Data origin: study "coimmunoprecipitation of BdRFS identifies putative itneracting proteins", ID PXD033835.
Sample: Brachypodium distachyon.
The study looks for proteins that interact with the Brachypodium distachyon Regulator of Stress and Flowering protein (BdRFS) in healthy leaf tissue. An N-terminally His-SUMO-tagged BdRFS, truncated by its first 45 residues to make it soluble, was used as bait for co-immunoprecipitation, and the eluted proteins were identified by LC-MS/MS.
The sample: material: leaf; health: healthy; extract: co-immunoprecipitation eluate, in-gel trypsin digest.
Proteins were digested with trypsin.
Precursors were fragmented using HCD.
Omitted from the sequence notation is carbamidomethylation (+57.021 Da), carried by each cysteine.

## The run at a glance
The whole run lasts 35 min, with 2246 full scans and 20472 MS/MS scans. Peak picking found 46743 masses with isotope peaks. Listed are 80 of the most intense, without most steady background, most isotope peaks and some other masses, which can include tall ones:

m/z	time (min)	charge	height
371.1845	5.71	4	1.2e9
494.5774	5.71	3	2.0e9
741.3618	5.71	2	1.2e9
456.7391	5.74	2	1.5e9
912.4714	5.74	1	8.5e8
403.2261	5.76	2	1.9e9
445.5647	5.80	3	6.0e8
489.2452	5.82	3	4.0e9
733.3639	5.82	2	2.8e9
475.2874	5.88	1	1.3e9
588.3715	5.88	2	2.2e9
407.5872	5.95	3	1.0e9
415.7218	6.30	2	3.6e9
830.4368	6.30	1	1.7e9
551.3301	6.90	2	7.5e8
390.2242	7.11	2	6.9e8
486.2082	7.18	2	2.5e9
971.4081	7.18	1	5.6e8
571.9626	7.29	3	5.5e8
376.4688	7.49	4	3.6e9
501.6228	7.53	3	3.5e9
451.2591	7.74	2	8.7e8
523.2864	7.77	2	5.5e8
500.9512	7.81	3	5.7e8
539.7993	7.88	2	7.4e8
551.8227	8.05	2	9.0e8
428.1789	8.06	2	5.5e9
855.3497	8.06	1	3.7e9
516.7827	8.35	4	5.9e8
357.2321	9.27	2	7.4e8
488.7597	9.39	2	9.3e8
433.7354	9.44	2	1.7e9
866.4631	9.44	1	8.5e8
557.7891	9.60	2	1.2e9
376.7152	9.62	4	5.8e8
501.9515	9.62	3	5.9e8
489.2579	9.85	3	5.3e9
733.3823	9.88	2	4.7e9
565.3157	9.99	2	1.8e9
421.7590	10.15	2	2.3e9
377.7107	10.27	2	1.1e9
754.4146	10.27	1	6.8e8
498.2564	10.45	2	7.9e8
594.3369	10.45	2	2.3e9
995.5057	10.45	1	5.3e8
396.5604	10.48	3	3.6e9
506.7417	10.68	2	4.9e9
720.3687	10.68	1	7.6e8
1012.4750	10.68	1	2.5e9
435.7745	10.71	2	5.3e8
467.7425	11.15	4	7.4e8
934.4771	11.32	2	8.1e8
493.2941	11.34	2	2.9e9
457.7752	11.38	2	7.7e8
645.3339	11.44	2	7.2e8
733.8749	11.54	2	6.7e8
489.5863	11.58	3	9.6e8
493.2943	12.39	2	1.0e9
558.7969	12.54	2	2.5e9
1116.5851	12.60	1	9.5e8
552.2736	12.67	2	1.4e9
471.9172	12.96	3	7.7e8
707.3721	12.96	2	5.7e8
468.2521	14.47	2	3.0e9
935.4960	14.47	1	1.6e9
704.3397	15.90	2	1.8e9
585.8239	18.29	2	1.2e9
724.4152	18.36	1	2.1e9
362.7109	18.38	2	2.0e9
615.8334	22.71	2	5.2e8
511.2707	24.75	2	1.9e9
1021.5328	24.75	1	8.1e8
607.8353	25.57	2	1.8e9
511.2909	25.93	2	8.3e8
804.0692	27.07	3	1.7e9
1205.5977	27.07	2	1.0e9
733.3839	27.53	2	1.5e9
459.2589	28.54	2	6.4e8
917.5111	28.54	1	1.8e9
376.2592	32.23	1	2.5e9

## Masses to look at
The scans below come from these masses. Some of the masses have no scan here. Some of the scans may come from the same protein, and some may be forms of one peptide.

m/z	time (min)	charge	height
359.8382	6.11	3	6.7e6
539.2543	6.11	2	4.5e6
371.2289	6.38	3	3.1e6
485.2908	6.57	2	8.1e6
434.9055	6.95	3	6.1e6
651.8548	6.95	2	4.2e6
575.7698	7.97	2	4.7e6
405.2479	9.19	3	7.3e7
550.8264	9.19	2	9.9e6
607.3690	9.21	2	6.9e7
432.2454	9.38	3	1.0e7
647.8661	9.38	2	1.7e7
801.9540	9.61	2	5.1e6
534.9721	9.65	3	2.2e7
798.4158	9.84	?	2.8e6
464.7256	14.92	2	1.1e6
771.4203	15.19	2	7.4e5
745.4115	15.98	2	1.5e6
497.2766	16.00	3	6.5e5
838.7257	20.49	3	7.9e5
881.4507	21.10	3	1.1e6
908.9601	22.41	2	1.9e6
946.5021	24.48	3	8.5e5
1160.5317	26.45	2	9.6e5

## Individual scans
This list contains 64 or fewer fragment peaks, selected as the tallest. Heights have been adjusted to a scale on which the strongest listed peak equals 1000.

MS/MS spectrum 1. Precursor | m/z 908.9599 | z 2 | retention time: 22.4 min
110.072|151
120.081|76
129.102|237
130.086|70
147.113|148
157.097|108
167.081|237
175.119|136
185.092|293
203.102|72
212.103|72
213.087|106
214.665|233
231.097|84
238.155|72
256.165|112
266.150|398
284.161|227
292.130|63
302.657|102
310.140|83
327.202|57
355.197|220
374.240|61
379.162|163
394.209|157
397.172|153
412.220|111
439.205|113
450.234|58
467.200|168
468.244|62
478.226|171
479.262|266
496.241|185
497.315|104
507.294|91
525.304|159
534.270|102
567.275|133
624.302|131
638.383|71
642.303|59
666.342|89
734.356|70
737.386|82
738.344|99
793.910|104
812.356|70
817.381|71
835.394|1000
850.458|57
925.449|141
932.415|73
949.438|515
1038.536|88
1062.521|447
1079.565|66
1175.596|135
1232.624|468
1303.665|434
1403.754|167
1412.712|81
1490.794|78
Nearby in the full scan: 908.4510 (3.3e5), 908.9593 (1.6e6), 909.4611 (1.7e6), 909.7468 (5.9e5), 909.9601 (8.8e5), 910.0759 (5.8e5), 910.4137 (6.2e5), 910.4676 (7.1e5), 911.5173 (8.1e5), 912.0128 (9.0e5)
Fragment assignments:
147.113  y1 +K
479.262  y4 +GFQ
738.344  y7 +GSD
835.394  y8 +P
949.438  y9 +N
1062.521  y10 +I
1175.596  y11 +I
1232.624  y12 +G
1303.665  y13 +A
793.910  y16^2+ +PSV
231.097  b2 +ET
642.303  b7
1079.565  b11
129.102  y1-18
130.086  y1-17
817.381  y8-18
932.415  y9-17
213.087  b2-18
310.140  b3-18
397.172  b4-18
496.241  b5-18
567.275  b6-18
624.302  b7-18
737.386  b8-18
850.458  b9-18
203.102  a2
157.097  internal PS-28
167.081  internal PS-18
185.092  internal PS
212.103  internal NP
266.150  internal PSV-18
284.161  internal PSV
355.197  internal PSVA
412.220  internal PSVAG
525.304  internal PSVAGI
120.081  immonium F
Peptide candidates: {"ETPSVAGIINPGSDGFQK": "99%"}
From: ATP citrate synthase (LOC100829187, I1HET7)

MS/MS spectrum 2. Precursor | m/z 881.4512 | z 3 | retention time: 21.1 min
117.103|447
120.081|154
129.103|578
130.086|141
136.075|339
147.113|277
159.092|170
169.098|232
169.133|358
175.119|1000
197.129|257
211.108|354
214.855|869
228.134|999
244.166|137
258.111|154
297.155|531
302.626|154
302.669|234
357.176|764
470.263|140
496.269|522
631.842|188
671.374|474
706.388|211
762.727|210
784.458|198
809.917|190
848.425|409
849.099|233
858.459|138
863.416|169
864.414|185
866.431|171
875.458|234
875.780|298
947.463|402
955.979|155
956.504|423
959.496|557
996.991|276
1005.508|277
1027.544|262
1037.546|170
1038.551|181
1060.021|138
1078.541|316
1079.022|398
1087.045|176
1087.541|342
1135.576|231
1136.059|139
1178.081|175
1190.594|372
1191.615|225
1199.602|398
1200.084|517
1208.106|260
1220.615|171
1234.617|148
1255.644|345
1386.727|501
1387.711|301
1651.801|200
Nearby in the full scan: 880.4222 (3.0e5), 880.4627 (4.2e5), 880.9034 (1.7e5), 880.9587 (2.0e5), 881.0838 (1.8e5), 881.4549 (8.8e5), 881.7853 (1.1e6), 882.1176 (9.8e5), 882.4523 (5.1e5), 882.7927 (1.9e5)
Fragment assignments:
175.119  y1 +R
706.388  y6
496.269  y8^2+ +RE
631.842  y10^2+ +RD
809.917  y13^2+ +LNE
955.979  y15^2+ +YE
1005.508  y16^2+ +V
1087.045  y17^2+ +Y
762.727  y18^3+ +L
1208.106  y19^2+ +E
848.425  y20^3+ +Q
228.134  b2 +VQ
357.176  b3 +E
470.263  b4 +L
1651.801  b13
1178.081  b19^2+
1234.617  b20^2+ +L
947.463  y15-17^2+
996.991  y16-17^2+
1078.541  y17-17^2+
1199.602  y19-17^2+
211.108  b2-17
1087.541  b18-18^2+
875.458  precursor-18^3+
875.780  precursor-17^3+
169.098  internal PA
258.111  internal QE
136.075  immonium Y
Peptide candidates: {"VQELYVYELNERDRESPAYLR": "99%"}
From: Allene oxide cyclase, chloroplastic (LOC100829167, I1GQP1)

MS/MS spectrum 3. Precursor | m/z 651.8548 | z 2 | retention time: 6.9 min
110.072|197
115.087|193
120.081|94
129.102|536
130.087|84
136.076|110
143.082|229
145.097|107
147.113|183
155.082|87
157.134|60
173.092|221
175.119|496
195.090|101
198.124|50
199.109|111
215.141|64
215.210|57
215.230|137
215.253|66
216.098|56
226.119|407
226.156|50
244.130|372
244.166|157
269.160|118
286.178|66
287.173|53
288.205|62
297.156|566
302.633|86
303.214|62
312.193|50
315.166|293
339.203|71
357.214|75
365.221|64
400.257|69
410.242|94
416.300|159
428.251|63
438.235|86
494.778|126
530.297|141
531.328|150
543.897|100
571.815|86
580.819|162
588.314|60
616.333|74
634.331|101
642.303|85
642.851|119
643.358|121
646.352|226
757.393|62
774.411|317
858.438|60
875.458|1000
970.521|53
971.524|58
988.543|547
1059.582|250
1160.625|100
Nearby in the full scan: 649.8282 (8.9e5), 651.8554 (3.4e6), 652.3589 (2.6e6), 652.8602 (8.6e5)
Fragment assignments:
175.119  y1 +R
303.214  y2 +K
416.300  y3 +L
531.328  y4 +D
646.352  y5 +D
774.411  y6 +Q
875.458  y7 +T
438.235  y7^2+
988.543  y8 +L
494.778  y8^2+
1059.582  y9 +A
530.297  y9^2+
1160.625  y10 +T
580.819  y10^2+
616.333  y11^2+ +A
143.082  b2 +AA
244.130  b3 +T
315.166  b4 +A
428.251  b5 +L
757.393  y6-17
858.438  y7-17
971.524  y8-17
571.815  y10-18^2+
226.119  b3-18
297.156  b4-18
410.242  b5-18
115.087  a2
287.173  a4
400.257  a5
642.851  precursor-18^2+
145.097  internal AT-28
155.082  internal AT-18
173.092  internal AT
215.141  internal LT
286.178  internal TAL
357.214  internal DLK
643.358  precursor-18^2+ M+1
Peptide candidates: {"AATALTQDDLKR": "99%"}
From: ribose-5-phosphate isomerase (LOC100840549, I1H368)

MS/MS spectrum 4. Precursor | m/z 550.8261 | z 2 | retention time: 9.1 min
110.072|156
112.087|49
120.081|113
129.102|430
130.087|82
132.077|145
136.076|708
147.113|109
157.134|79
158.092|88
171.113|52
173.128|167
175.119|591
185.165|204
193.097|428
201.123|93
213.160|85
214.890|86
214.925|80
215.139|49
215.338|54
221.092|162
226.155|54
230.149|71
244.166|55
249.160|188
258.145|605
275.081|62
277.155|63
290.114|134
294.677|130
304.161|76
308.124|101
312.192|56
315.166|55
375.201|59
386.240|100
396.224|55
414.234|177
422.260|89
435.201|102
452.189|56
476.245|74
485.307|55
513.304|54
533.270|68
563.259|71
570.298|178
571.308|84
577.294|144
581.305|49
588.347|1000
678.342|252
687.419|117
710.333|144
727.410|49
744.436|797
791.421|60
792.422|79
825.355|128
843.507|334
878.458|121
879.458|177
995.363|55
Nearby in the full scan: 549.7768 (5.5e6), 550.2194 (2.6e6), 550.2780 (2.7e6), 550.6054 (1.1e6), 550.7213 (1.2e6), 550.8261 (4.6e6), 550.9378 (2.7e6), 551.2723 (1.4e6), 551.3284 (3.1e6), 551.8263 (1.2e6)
Fragment assignments:
175.119  y1 +R
588.347  y5
294.677  y5^2+
687.419  y6 +V
744.436  y7 +G
843.507  y8 +V
422.260  y8^2+
258.145  b3 +SGI
414.234  b5 +VG
513.304  b6 +V
158.092  y1-17
727.410  y7-17
396.224  b5-18
230.149  a3
386.240  a5
485.307  a6
171.113  internal GI
185.165  internal IV-28
213.160  internal IV
112.087  immonium R-17
Peptide candidates: {"SGIVGVPTSKR": "99%"}
From: ribose-5-phosphate isomerase (LOC100840549, I1H368)

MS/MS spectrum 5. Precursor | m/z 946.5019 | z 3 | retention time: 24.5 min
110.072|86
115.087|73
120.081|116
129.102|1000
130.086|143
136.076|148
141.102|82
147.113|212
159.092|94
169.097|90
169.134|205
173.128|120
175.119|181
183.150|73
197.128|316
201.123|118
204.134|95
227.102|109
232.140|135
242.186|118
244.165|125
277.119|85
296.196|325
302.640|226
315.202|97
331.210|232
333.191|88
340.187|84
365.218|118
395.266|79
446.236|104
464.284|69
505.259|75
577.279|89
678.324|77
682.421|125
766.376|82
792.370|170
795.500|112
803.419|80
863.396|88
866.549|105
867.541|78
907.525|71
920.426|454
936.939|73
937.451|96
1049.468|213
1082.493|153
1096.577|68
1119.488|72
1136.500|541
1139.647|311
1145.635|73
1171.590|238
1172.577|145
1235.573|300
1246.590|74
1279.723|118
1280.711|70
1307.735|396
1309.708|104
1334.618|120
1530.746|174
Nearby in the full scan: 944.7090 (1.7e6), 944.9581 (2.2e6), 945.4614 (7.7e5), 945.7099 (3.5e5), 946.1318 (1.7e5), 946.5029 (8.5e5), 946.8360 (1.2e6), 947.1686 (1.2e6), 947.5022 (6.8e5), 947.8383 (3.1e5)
Fragment assignments:
175.119  y1 +R
232.140  y2 +G
331.210  y3 +V
446.236  y4 +D
577.279  y5 +M
678.324  y6 +T
792.370  y7 +N
863.396  y8 +A
920.426  y9 +G
1049.468  y10 +E
1136.500  y11 +S
1235.573  y12 +V
1334.618  y13 +V
1530.746  y15 +PV
682.421  b6
795.500  b7 +L
866.549  b8 +A
1139.647  b11 +EGS
1307.735  b13 +PA
1119.488  y11-17
296.196  internal PVV
365.218  internal PAPV
395.266  internal PVVV
464.284  internal PAPVV
Peptide candidates: {"IIRDAILAEGSPAPVVVSEGANTMDVGR": "99%"}
From: 2-hydroxyacyl-CoA lyase (LOC100829473, I1HD68)

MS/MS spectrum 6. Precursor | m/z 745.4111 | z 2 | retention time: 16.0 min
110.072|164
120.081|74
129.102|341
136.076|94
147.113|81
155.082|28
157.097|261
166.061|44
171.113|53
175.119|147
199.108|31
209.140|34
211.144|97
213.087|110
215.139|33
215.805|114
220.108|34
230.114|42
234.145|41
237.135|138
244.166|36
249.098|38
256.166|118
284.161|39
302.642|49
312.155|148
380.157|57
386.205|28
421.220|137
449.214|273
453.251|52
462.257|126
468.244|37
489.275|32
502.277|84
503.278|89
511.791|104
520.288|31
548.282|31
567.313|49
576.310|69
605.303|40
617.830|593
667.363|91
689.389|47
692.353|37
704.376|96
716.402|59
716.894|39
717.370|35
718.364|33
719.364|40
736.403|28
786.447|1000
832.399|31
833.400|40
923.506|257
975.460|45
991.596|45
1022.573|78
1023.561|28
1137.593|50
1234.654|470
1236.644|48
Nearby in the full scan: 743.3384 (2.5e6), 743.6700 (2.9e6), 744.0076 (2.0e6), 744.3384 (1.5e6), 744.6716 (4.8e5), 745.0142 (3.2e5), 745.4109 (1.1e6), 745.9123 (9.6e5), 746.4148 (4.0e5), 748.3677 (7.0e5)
Fragment assignments:
175.119  y1 +R
489.275  y5
576.310  y6 +S
689.389  y7 +L
786.447  y8 +P
923.506  y9 +H
462.257  y9^2+
1022.573  y10 +V
511.791  y10^2+
1137.593  y11 +D
1234.654  y12 +P
617.830  y12^2+
667.363  y13^2+ +V
716.894  y14^2+ +V
157.097  b2 +GV
256.166  b3 +V
468.244  b5 +PD
567.313  b6 +V
704.376  b7 +H
453.251  y9-18^2+
503.278  y10-17^2+
129.102  a2
736.403  precursor-18^2+
209.140  internal VH-28
211.144  internal PL
213.087  internal PD
237.135  internal VH
312.155  internal VPD
449.214  internal PDVH
110.072  immonium H
Peptide candidates: {"GVVPDVHPLSATAAR": "99%"}
From: 2-hydroxyacyl-CoA lyase (LOC100829473, I1HD68)

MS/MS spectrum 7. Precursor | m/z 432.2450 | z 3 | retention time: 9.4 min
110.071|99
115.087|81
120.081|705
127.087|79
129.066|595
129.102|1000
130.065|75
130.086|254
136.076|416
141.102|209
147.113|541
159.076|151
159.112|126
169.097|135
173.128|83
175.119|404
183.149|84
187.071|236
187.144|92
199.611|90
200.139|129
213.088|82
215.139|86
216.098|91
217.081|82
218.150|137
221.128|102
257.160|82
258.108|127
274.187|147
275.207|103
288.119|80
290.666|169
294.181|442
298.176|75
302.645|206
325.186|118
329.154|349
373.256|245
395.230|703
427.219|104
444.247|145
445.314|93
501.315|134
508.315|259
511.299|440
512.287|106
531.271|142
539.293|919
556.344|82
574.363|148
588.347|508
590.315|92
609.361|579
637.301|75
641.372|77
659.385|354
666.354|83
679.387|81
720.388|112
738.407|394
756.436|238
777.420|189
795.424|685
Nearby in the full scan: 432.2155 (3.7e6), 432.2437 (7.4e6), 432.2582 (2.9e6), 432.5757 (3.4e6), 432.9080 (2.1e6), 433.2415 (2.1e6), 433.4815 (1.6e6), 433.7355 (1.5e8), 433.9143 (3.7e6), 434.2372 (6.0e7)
Fragment assignments:
175.119  y1 +R
274.187  y2 +V
373.256  y3 +V
501.315  y4 +Q
588.347  y5 +S
659.385  y6 +A
756.436  y7 +P
329.154  b3 +DRG
539.293  b5 +PL
257.160  y2-17
641.372  y6-18
511.299  a5
Peptide candidates: {"DRGPLPASQVVR": "99%"}
From: DUF3700 domain-containing protein (LOC100823007, I1GNE5)

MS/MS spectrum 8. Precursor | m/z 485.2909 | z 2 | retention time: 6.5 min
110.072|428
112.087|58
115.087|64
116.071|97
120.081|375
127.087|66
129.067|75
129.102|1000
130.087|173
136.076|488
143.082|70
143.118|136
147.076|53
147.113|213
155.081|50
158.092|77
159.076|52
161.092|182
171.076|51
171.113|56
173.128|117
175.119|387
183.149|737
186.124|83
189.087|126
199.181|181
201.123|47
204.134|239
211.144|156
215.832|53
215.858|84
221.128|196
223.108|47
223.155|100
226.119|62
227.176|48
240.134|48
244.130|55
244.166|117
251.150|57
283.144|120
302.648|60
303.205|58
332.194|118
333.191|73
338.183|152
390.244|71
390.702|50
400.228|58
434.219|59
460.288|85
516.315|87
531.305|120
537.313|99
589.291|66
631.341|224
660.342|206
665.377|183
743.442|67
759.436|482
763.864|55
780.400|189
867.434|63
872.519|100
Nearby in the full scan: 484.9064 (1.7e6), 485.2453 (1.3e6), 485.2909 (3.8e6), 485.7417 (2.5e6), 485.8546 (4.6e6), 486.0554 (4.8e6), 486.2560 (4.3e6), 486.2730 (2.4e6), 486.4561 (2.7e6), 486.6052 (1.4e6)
Fragment assignments:
147.113  y1 +K
204.134  y2 +G
332.194  y4 +GA
516.315  y6 +AL
631.341  y7 +D
759.436  y8 +K
872.519  y9 +I
211.144  b2 +PI
129.102  y1-18
130.087  y1-17
186.124  y2-18
183.149  a2
Peptide candidates: {"PIKDALGAGK": "99%"}
From: ribose-5-phosphate isomerase (LOC100840549, I1H368)

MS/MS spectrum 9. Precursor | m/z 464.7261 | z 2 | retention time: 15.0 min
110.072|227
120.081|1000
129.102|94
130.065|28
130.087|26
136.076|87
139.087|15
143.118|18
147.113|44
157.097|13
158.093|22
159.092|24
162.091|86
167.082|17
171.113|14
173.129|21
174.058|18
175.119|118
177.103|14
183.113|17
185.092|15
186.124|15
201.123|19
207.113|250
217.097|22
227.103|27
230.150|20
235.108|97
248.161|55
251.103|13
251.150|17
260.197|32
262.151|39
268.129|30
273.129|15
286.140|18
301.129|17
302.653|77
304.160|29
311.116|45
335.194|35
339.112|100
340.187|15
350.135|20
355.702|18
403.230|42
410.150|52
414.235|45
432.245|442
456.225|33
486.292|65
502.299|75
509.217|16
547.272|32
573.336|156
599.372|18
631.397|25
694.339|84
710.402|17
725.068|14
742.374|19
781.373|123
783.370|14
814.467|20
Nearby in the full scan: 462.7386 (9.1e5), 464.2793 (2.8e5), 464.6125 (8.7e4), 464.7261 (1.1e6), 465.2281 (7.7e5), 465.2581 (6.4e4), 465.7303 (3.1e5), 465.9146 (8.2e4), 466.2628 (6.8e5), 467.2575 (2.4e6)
Fragment assignments:
147.113  y1 +K
248.161  y2 +T
335.194  y3 +S
432.245  y4 +P
547.272  y5 +D
694.339  y6 +F
781.373  y7 +S
235.108  b2 +FS
129.102  y1-18
130.087  y1-17
230.150  y2-18
414.235  y4-18
217.097  b2-18
207.113  a2
157.097  internal PS-28
167.082  internal PS-18
185.092  internal PS
268.129  internal PST-18
286.140  internal PST
350.135  internal SFD
120.081  immonium F
Peptide candidates: {"FSFDPSTK": "99%"}
From: NADH-cytochrome b5 reductase (LOC100829805, I1HCH9)

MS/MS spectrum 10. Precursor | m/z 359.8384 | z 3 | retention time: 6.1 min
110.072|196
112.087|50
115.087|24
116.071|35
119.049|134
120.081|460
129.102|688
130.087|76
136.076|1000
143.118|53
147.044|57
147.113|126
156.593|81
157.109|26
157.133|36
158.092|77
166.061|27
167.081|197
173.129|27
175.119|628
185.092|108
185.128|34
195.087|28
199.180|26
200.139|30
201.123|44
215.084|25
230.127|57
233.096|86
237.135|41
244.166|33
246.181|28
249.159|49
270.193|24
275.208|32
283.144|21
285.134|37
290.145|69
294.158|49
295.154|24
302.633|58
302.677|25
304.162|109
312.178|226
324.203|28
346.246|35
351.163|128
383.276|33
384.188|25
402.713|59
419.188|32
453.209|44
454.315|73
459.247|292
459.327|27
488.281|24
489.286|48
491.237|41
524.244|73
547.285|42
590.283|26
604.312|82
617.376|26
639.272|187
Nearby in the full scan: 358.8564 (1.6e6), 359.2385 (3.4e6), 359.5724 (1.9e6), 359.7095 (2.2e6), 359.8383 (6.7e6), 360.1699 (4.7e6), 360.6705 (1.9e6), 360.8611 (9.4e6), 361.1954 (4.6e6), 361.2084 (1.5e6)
Fragment assignments:
175.119  y1 +R
290.145  y2 +D
453.209  y3 +Y
524.244  y4 +A
639.272  y5 +D
384.188  y6^2+ +K
157.109  y1-18
158.092  y1-17
283.144  a2
112.087  immonium R-17
120.081  immonium F
136.076  immonium Y
Peptide candidates: {"YFKDAYDR": "99%"}
From: ATP citrate synthase (LOC100829187, I1HET7)

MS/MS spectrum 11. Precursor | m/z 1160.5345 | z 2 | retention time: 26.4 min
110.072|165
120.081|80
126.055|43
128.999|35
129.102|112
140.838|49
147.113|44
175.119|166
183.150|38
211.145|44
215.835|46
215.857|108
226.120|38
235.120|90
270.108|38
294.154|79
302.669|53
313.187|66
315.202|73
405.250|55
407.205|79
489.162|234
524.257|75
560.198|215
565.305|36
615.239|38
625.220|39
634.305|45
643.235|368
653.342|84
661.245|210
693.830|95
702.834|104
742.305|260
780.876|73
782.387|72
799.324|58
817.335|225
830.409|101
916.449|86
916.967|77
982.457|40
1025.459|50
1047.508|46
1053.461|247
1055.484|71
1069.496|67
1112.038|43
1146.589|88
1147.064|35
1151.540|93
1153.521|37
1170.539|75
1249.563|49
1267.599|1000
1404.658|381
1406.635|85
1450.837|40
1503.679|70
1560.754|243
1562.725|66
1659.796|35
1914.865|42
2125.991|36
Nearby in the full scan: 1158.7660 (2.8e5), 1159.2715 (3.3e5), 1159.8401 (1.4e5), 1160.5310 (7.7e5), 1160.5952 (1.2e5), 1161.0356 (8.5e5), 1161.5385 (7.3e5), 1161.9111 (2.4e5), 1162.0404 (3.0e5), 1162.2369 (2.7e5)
Fragment assignments:
175.119  y1 +R
407.205  y3 +TM
653.342  y5 +FV
782.387  y6 +E
982.457  y8 +AE
1069.496  y9 +S
1170.539  y10 +T
1267.599  y11 +P
634.305  y11^2+
1404.658  y12 +H
702.834  y12^2+
1560.754  y14 +GV
780.876  y14^2+
1659.796  y15 +V
830.409  y15^2+
916.449  y17^2+ +AT
1047.508  y19^2+ +FD
489.162  b4
560.198  b5 +A
661.245  b6 +T
817.335  b8 +VG
1053.461  b10 +VH
1153.521  y10-17
693.830  y12-18^2+
643.235  b6-18
742.305  b7-18
799.324  b8-18
1151.540  precursor-18^2+
235.120  internal HP
294.154  internal GVH
110.072  immonium H
120.081  immonium F
Peptide candidates: {"[-17.0265]-QDFDATVGVHPTSAEEFVTMR": "99%"}
From: Glutathione reductase (LOC100834653, I1H9E5)

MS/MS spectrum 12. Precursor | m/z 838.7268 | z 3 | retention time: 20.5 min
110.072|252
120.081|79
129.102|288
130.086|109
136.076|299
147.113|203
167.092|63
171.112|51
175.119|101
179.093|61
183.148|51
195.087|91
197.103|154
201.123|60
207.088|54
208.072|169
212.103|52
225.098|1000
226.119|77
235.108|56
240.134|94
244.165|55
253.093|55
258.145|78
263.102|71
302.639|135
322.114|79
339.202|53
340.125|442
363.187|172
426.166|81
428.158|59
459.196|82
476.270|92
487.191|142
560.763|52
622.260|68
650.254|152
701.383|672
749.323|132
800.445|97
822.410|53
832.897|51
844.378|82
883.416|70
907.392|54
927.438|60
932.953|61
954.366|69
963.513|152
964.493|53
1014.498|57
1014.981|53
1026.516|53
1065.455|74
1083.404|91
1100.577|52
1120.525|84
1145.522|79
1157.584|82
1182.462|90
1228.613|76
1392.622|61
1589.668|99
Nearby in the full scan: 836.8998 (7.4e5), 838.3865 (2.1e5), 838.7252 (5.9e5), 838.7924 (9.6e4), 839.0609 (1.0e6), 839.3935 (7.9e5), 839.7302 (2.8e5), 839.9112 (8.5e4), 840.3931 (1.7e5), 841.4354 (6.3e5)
Fragment assignments:
147.113  y1 +K
363.187  y3 +SE
476.270  y4 +L
701.383  y6 +PQ
800.445  y7 +V
963.513  y8 +Y
1100.577  y9 +H
1157.584  y10 +G
1228.613  y11 +A
832.897  y15^2+
883.416  y16^2+ +T
932.953  y17^2+ +V
1014.498  y18^2+ +Y
1145.522  y20^2+ +DF
225.098  b2 +SH
340.125  b3 +D
487.191  b4 +F
650.254  b5 +Y
749.323  b6 +V
907.392  b8 +TG
129.102  y1-18
130.086  y1-17
258.145  y2-18
207.088  b2-18
322.114  b3-18
197.103  a2
459.196  a4
622.260  a5
167.092  internal GH-28
195.087  internal GH
201.123  internal VT
226.119  internal PQ
235.108  internal YA
253.093  internal HD
263.102  internal DF
339.202  internal PQL
426.166  internal DFY
110.072  immonium H
120.081  immonium F
136.076  immonium Y
Peptide candidates: {"SHDFYVTGESYAGHYVPQLSEK": "99%"}
From: Carboxypeptidase (LOC100821828, I1IBV5)

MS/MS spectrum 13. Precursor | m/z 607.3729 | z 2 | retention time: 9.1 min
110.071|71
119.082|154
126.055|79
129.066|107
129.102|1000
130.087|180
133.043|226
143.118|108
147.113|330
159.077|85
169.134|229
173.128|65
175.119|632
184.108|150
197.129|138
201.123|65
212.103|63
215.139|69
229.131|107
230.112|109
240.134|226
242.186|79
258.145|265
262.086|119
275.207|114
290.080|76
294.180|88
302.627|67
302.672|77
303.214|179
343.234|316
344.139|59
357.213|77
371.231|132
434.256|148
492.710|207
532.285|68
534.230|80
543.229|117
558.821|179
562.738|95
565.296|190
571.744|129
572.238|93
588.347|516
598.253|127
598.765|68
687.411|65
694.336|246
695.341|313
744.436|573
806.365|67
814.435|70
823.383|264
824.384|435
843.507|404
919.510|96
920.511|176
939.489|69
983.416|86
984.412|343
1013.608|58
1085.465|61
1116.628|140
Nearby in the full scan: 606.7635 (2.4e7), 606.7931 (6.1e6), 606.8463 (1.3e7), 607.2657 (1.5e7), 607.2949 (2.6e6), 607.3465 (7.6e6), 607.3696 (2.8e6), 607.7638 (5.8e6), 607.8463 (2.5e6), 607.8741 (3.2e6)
Compared with scan 4, the neutral mass is about 113.09 Da heavier. The two peak together, so the shorter may have broken off the longer in the ion source. Recurring here: that scan's y1, y5, y6, y7 and y8. Moved by the same mass: scan 4's b3 to 371.231 (b4 here).
Fragment assignments:
175.119  y1 +R
303.214  y2 +K
588.347  y5 +PTS
687.411  y6 +V
744.436  y7 +G
843.507  y8 +V
1013.608  y10 +GI
201.123  b2 +LS
258.145  b3 +G
371.231  b4 +I
240.134  b3-18
173.128  a2
343.234  a4
357.213  internal SGIV
Peptide candidates: {"LSGIVGVPTSKR": "90%"}
From: ribose-5-phosphate isomerase (LOC100840549, I1H368)

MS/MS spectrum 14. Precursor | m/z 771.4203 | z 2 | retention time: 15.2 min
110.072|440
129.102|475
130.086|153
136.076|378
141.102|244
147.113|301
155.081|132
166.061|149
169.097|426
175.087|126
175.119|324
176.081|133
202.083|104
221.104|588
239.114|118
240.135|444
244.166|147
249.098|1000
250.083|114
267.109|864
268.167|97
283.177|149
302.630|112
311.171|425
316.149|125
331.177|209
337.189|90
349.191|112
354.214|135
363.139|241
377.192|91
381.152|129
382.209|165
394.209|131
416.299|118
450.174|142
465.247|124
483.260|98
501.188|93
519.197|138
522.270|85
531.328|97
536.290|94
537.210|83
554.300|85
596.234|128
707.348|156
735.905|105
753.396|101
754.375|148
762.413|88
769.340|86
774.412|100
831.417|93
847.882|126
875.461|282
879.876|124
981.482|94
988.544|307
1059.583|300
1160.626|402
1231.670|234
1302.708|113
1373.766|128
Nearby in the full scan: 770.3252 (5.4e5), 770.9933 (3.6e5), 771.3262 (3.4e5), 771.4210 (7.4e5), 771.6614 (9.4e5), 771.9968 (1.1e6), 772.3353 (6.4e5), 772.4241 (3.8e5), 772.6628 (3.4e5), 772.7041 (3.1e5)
Relative to scan 3, the neutral mass is about 239.13 Da heavier. Recurring here: that scan's y1, y3, y4, y6, y7, y8, y9 and y10. Moved by the same mass, divided by the ion's charge: that scan's b2 to 382.209 (b5 here), b3 to 483.260 (b6 here), b4 to 554.300 (b7 here), y11^2+ to 735.905 (y14^2+ here).
Fragment assignments:
175.119  y1 +R
416.299  y3 +LK
531.328  y4 +D
774.412  y6 +QD
875.461  y7 +T
988.544  y8 +L
1059.583  y9 +A
1160.626  y10 +T
1231.670  y11 +A
1302.708  y12 +A
735.905  y14^2+ +PA
169.097  b2 +AP
240.135  b3 +A
311.171  b4 +A
382.209  b5 +A
483.260  b6 +T
554.300  b7 +A
465.247  b6-18
536.290  b7-18
141.102  a2
283.177  a4
354.214  a5
762.413  precursor-18^2+
Peptide candidates: {"APAAATALTQDDLKR": "99%"}
From: ribose-5-phosphate isomerase (LOC100840549, I1H368)

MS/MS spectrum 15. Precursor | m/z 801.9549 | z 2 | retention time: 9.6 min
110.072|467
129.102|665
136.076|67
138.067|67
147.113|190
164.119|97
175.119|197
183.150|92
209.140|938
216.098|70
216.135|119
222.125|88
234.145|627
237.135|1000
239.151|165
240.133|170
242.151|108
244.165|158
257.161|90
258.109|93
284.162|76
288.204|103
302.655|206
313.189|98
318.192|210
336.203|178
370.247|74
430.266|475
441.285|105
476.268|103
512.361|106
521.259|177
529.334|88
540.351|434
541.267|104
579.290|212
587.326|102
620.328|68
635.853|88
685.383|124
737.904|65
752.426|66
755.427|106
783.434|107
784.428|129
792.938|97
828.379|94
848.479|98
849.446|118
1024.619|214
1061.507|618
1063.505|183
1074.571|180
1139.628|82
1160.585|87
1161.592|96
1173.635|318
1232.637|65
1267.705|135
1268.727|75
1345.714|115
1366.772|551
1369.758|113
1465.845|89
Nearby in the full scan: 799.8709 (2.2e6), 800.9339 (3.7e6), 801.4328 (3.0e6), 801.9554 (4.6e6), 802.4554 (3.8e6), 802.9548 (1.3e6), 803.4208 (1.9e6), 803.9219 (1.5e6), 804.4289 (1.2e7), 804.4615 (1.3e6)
Fragment assignments:
147.113  y1 +K
234.145  y2 +S
430.266  y4 +PV
529.334  y5 +V
755.427  y7 +PE
1024.619  y9 +LR
1267.705  y11 +QD
1366.772  y12 +V
1465.845  y13 +V
237.135  b2 +HV
336.203  b3 +V
579.290  b5 +QD
848.479  b7 +LR
1074.571  b9 +PE
1173.635  b10 +V
587.326  b10^2+
635.853  b11^2+ +P
1369.758  b12 +V
685.383  b12^2+
129.102  y1-18
216.135  y2-18
318.192  b3-18
209.140  a2
792.938  precursor-18^2+
284.162  internal PVS
110.072  immonium H
Peptide candidates: {"HVVQDLRPEVPVSK": "99%"}
From: Uncharacterized protein (LOC100844071, I1HQH5)

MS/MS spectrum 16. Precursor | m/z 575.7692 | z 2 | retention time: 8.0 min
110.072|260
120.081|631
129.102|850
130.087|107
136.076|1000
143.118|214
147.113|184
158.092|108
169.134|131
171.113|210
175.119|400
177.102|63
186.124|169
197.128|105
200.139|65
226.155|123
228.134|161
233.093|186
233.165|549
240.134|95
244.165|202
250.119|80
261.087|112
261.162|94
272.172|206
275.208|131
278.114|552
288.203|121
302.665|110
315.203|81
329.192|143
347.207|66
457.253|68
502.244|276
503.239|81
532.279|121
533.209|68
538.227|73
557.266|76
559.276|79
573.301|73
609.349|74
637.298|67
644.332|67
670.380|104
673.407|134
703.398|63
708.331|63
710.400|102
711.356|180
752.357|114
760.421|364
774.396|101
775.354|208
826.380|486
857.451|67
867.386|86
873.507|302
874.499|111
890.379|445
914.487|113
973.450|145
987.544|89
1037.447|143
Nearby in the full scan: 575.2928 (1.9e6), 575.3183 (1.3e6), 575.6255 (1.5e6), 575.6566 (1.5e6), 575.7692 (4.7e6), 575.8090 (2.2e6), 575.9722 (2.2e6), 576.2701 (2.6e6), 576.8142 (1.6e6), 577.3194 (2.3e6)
Fragment assignments:
175.119  y1 +R
272.172  y2 +P
329.192  y3 +G
457.253  y4 +Q
775.354  y7 +GNM[+15.9949]
890.379  y8 +D
1037.447  y9 +F
261.162  b2 +IF
158.092  y1-17
711.356  y7-64
826.380  y8-64
973.450  y9-64
233.165  a2
120.081  immonium F
Peptide candidates: {"IFDGNM[+15.9949]QGPR": "99%"}
From: Carboxypeptidase (LOC100821828, I1IBV5)
Looks chimeric with: YNLGEGLEKK, 2+, precursor 575.81. Ions: y1 147.113, y2 275.208, b2 278.114, y6 703.398, y7 760.421, y8 873.507, y9 987.544

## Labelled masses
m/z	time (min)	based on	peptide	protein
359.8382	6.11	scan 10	YFKDAYDR	ATP citrate synthase (I1HET7)
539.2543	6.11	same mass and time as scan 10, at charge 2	YFKDAYDR	ATP citrate synthase (I1HET7)
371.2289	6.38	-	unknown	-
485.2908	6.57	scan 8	PIKDALGAGK	ribose-5-phosphate isomerase (I1H368)
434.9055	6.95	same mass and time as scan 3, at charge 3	AATALTQDDLKR	ribose-5-phosphate isomerase (I1H368)
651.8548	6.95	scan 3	AATALTQDDLKR	ribose-5-phosphate isomerase (I1H368)
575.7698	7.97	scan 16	IFDGNM[+15.9949]QGPR	Carboxypeptidase (I1IBV5)
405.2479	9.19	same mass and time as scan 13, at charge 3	LSGIVGVPTSKR	ribose-5-phosphate isomerase (I1H368)
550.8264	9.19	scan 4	SGIVGVPTSKR	ribose-5-phosphate isomerase (I1H368)
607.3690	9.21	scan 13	LSGIVGVPTSKR	ribose-5-phosphate isomerase (I1H368)
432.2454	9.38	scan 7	DRGPLPASQVVR	DUF3700 domain-containing protein (I1GNE5)
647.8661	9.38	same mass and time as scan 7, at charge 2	DRGPLPASQVVR	DUF3700 domain-containing protein (I1GNE5)
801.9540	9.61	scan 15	HVVQDLRPEVPVSK	Uncharacterized protein (I1HQH5)
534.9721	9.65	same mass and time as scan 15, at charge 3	HVVQDLRPEVPVSK	Uncharacterized protein (I1HQH5)
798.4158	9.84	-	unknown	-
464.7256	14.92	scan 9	FSFDPSTK	NADH-cytochrome b5 reductase (I1HCH9)
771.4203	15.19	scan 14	APAAATALTQDDLKR	ribose-5-phosphate isomerase (I1H368)
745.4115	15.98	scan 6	GVVPDVHPLSATAAR	2-hydroxyacyl-CoA lyase (I1HD68)
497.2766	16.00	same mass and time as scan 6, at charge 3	GVVPDVHPLSATAAR	2-hydroxyacyl-CoA lyase (I1HD68)
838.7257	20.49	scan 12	SHDFYVTGESYAGHYVPQLSEK	Carboxypeptidase (I1IBV5)
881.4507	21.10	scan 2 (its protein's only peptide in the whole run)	VQELYVYELNERDRESPAYLR	Allene oxide cyclase, chloroplastic (I1GQP1) (rests on one peptide)
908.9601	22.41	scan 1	ETPSVAGIINPGSDGFQK	ATP citrate synthase (I1HET7)
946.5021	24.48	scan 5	IIRDAILAEGSPAPVVVSEGANTMDVGR	2-hydroxyacyl-CoA lyase (I1HD68)
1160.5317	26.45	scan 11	[-17.0265]-QDFDATVGVHPTSAEEFVTMR	Glutathione reductase (I1H9E5)

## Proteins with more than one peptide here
- Scans 1 and 10: 2 peptides of ATP citrate synthase (LOC100829187, I1HET7). These scans cover residues 36-53 and 458-465 of its 608 residues.
- Scans 3, 4, 8, 13 and 14: 5 peptides of ribose-5-phosphate isomerase (LOC100840549, I1H368). These scans cover residues 39-53, 93-104 and 236-245 of its 279 residues.
- Scans 5 and 6: 2 peptides of 2-hydroxyacyl-CoA lyase (LOC100829473, I1HD68). These scans cover residues 257-271 and 387-414 of its 574 residues.
- Scans 12 and 16: 2 peptides of Carboxypeptidase (LOC100821828, I1IBV5). These scans cover residues 182-213 of its 482 residues.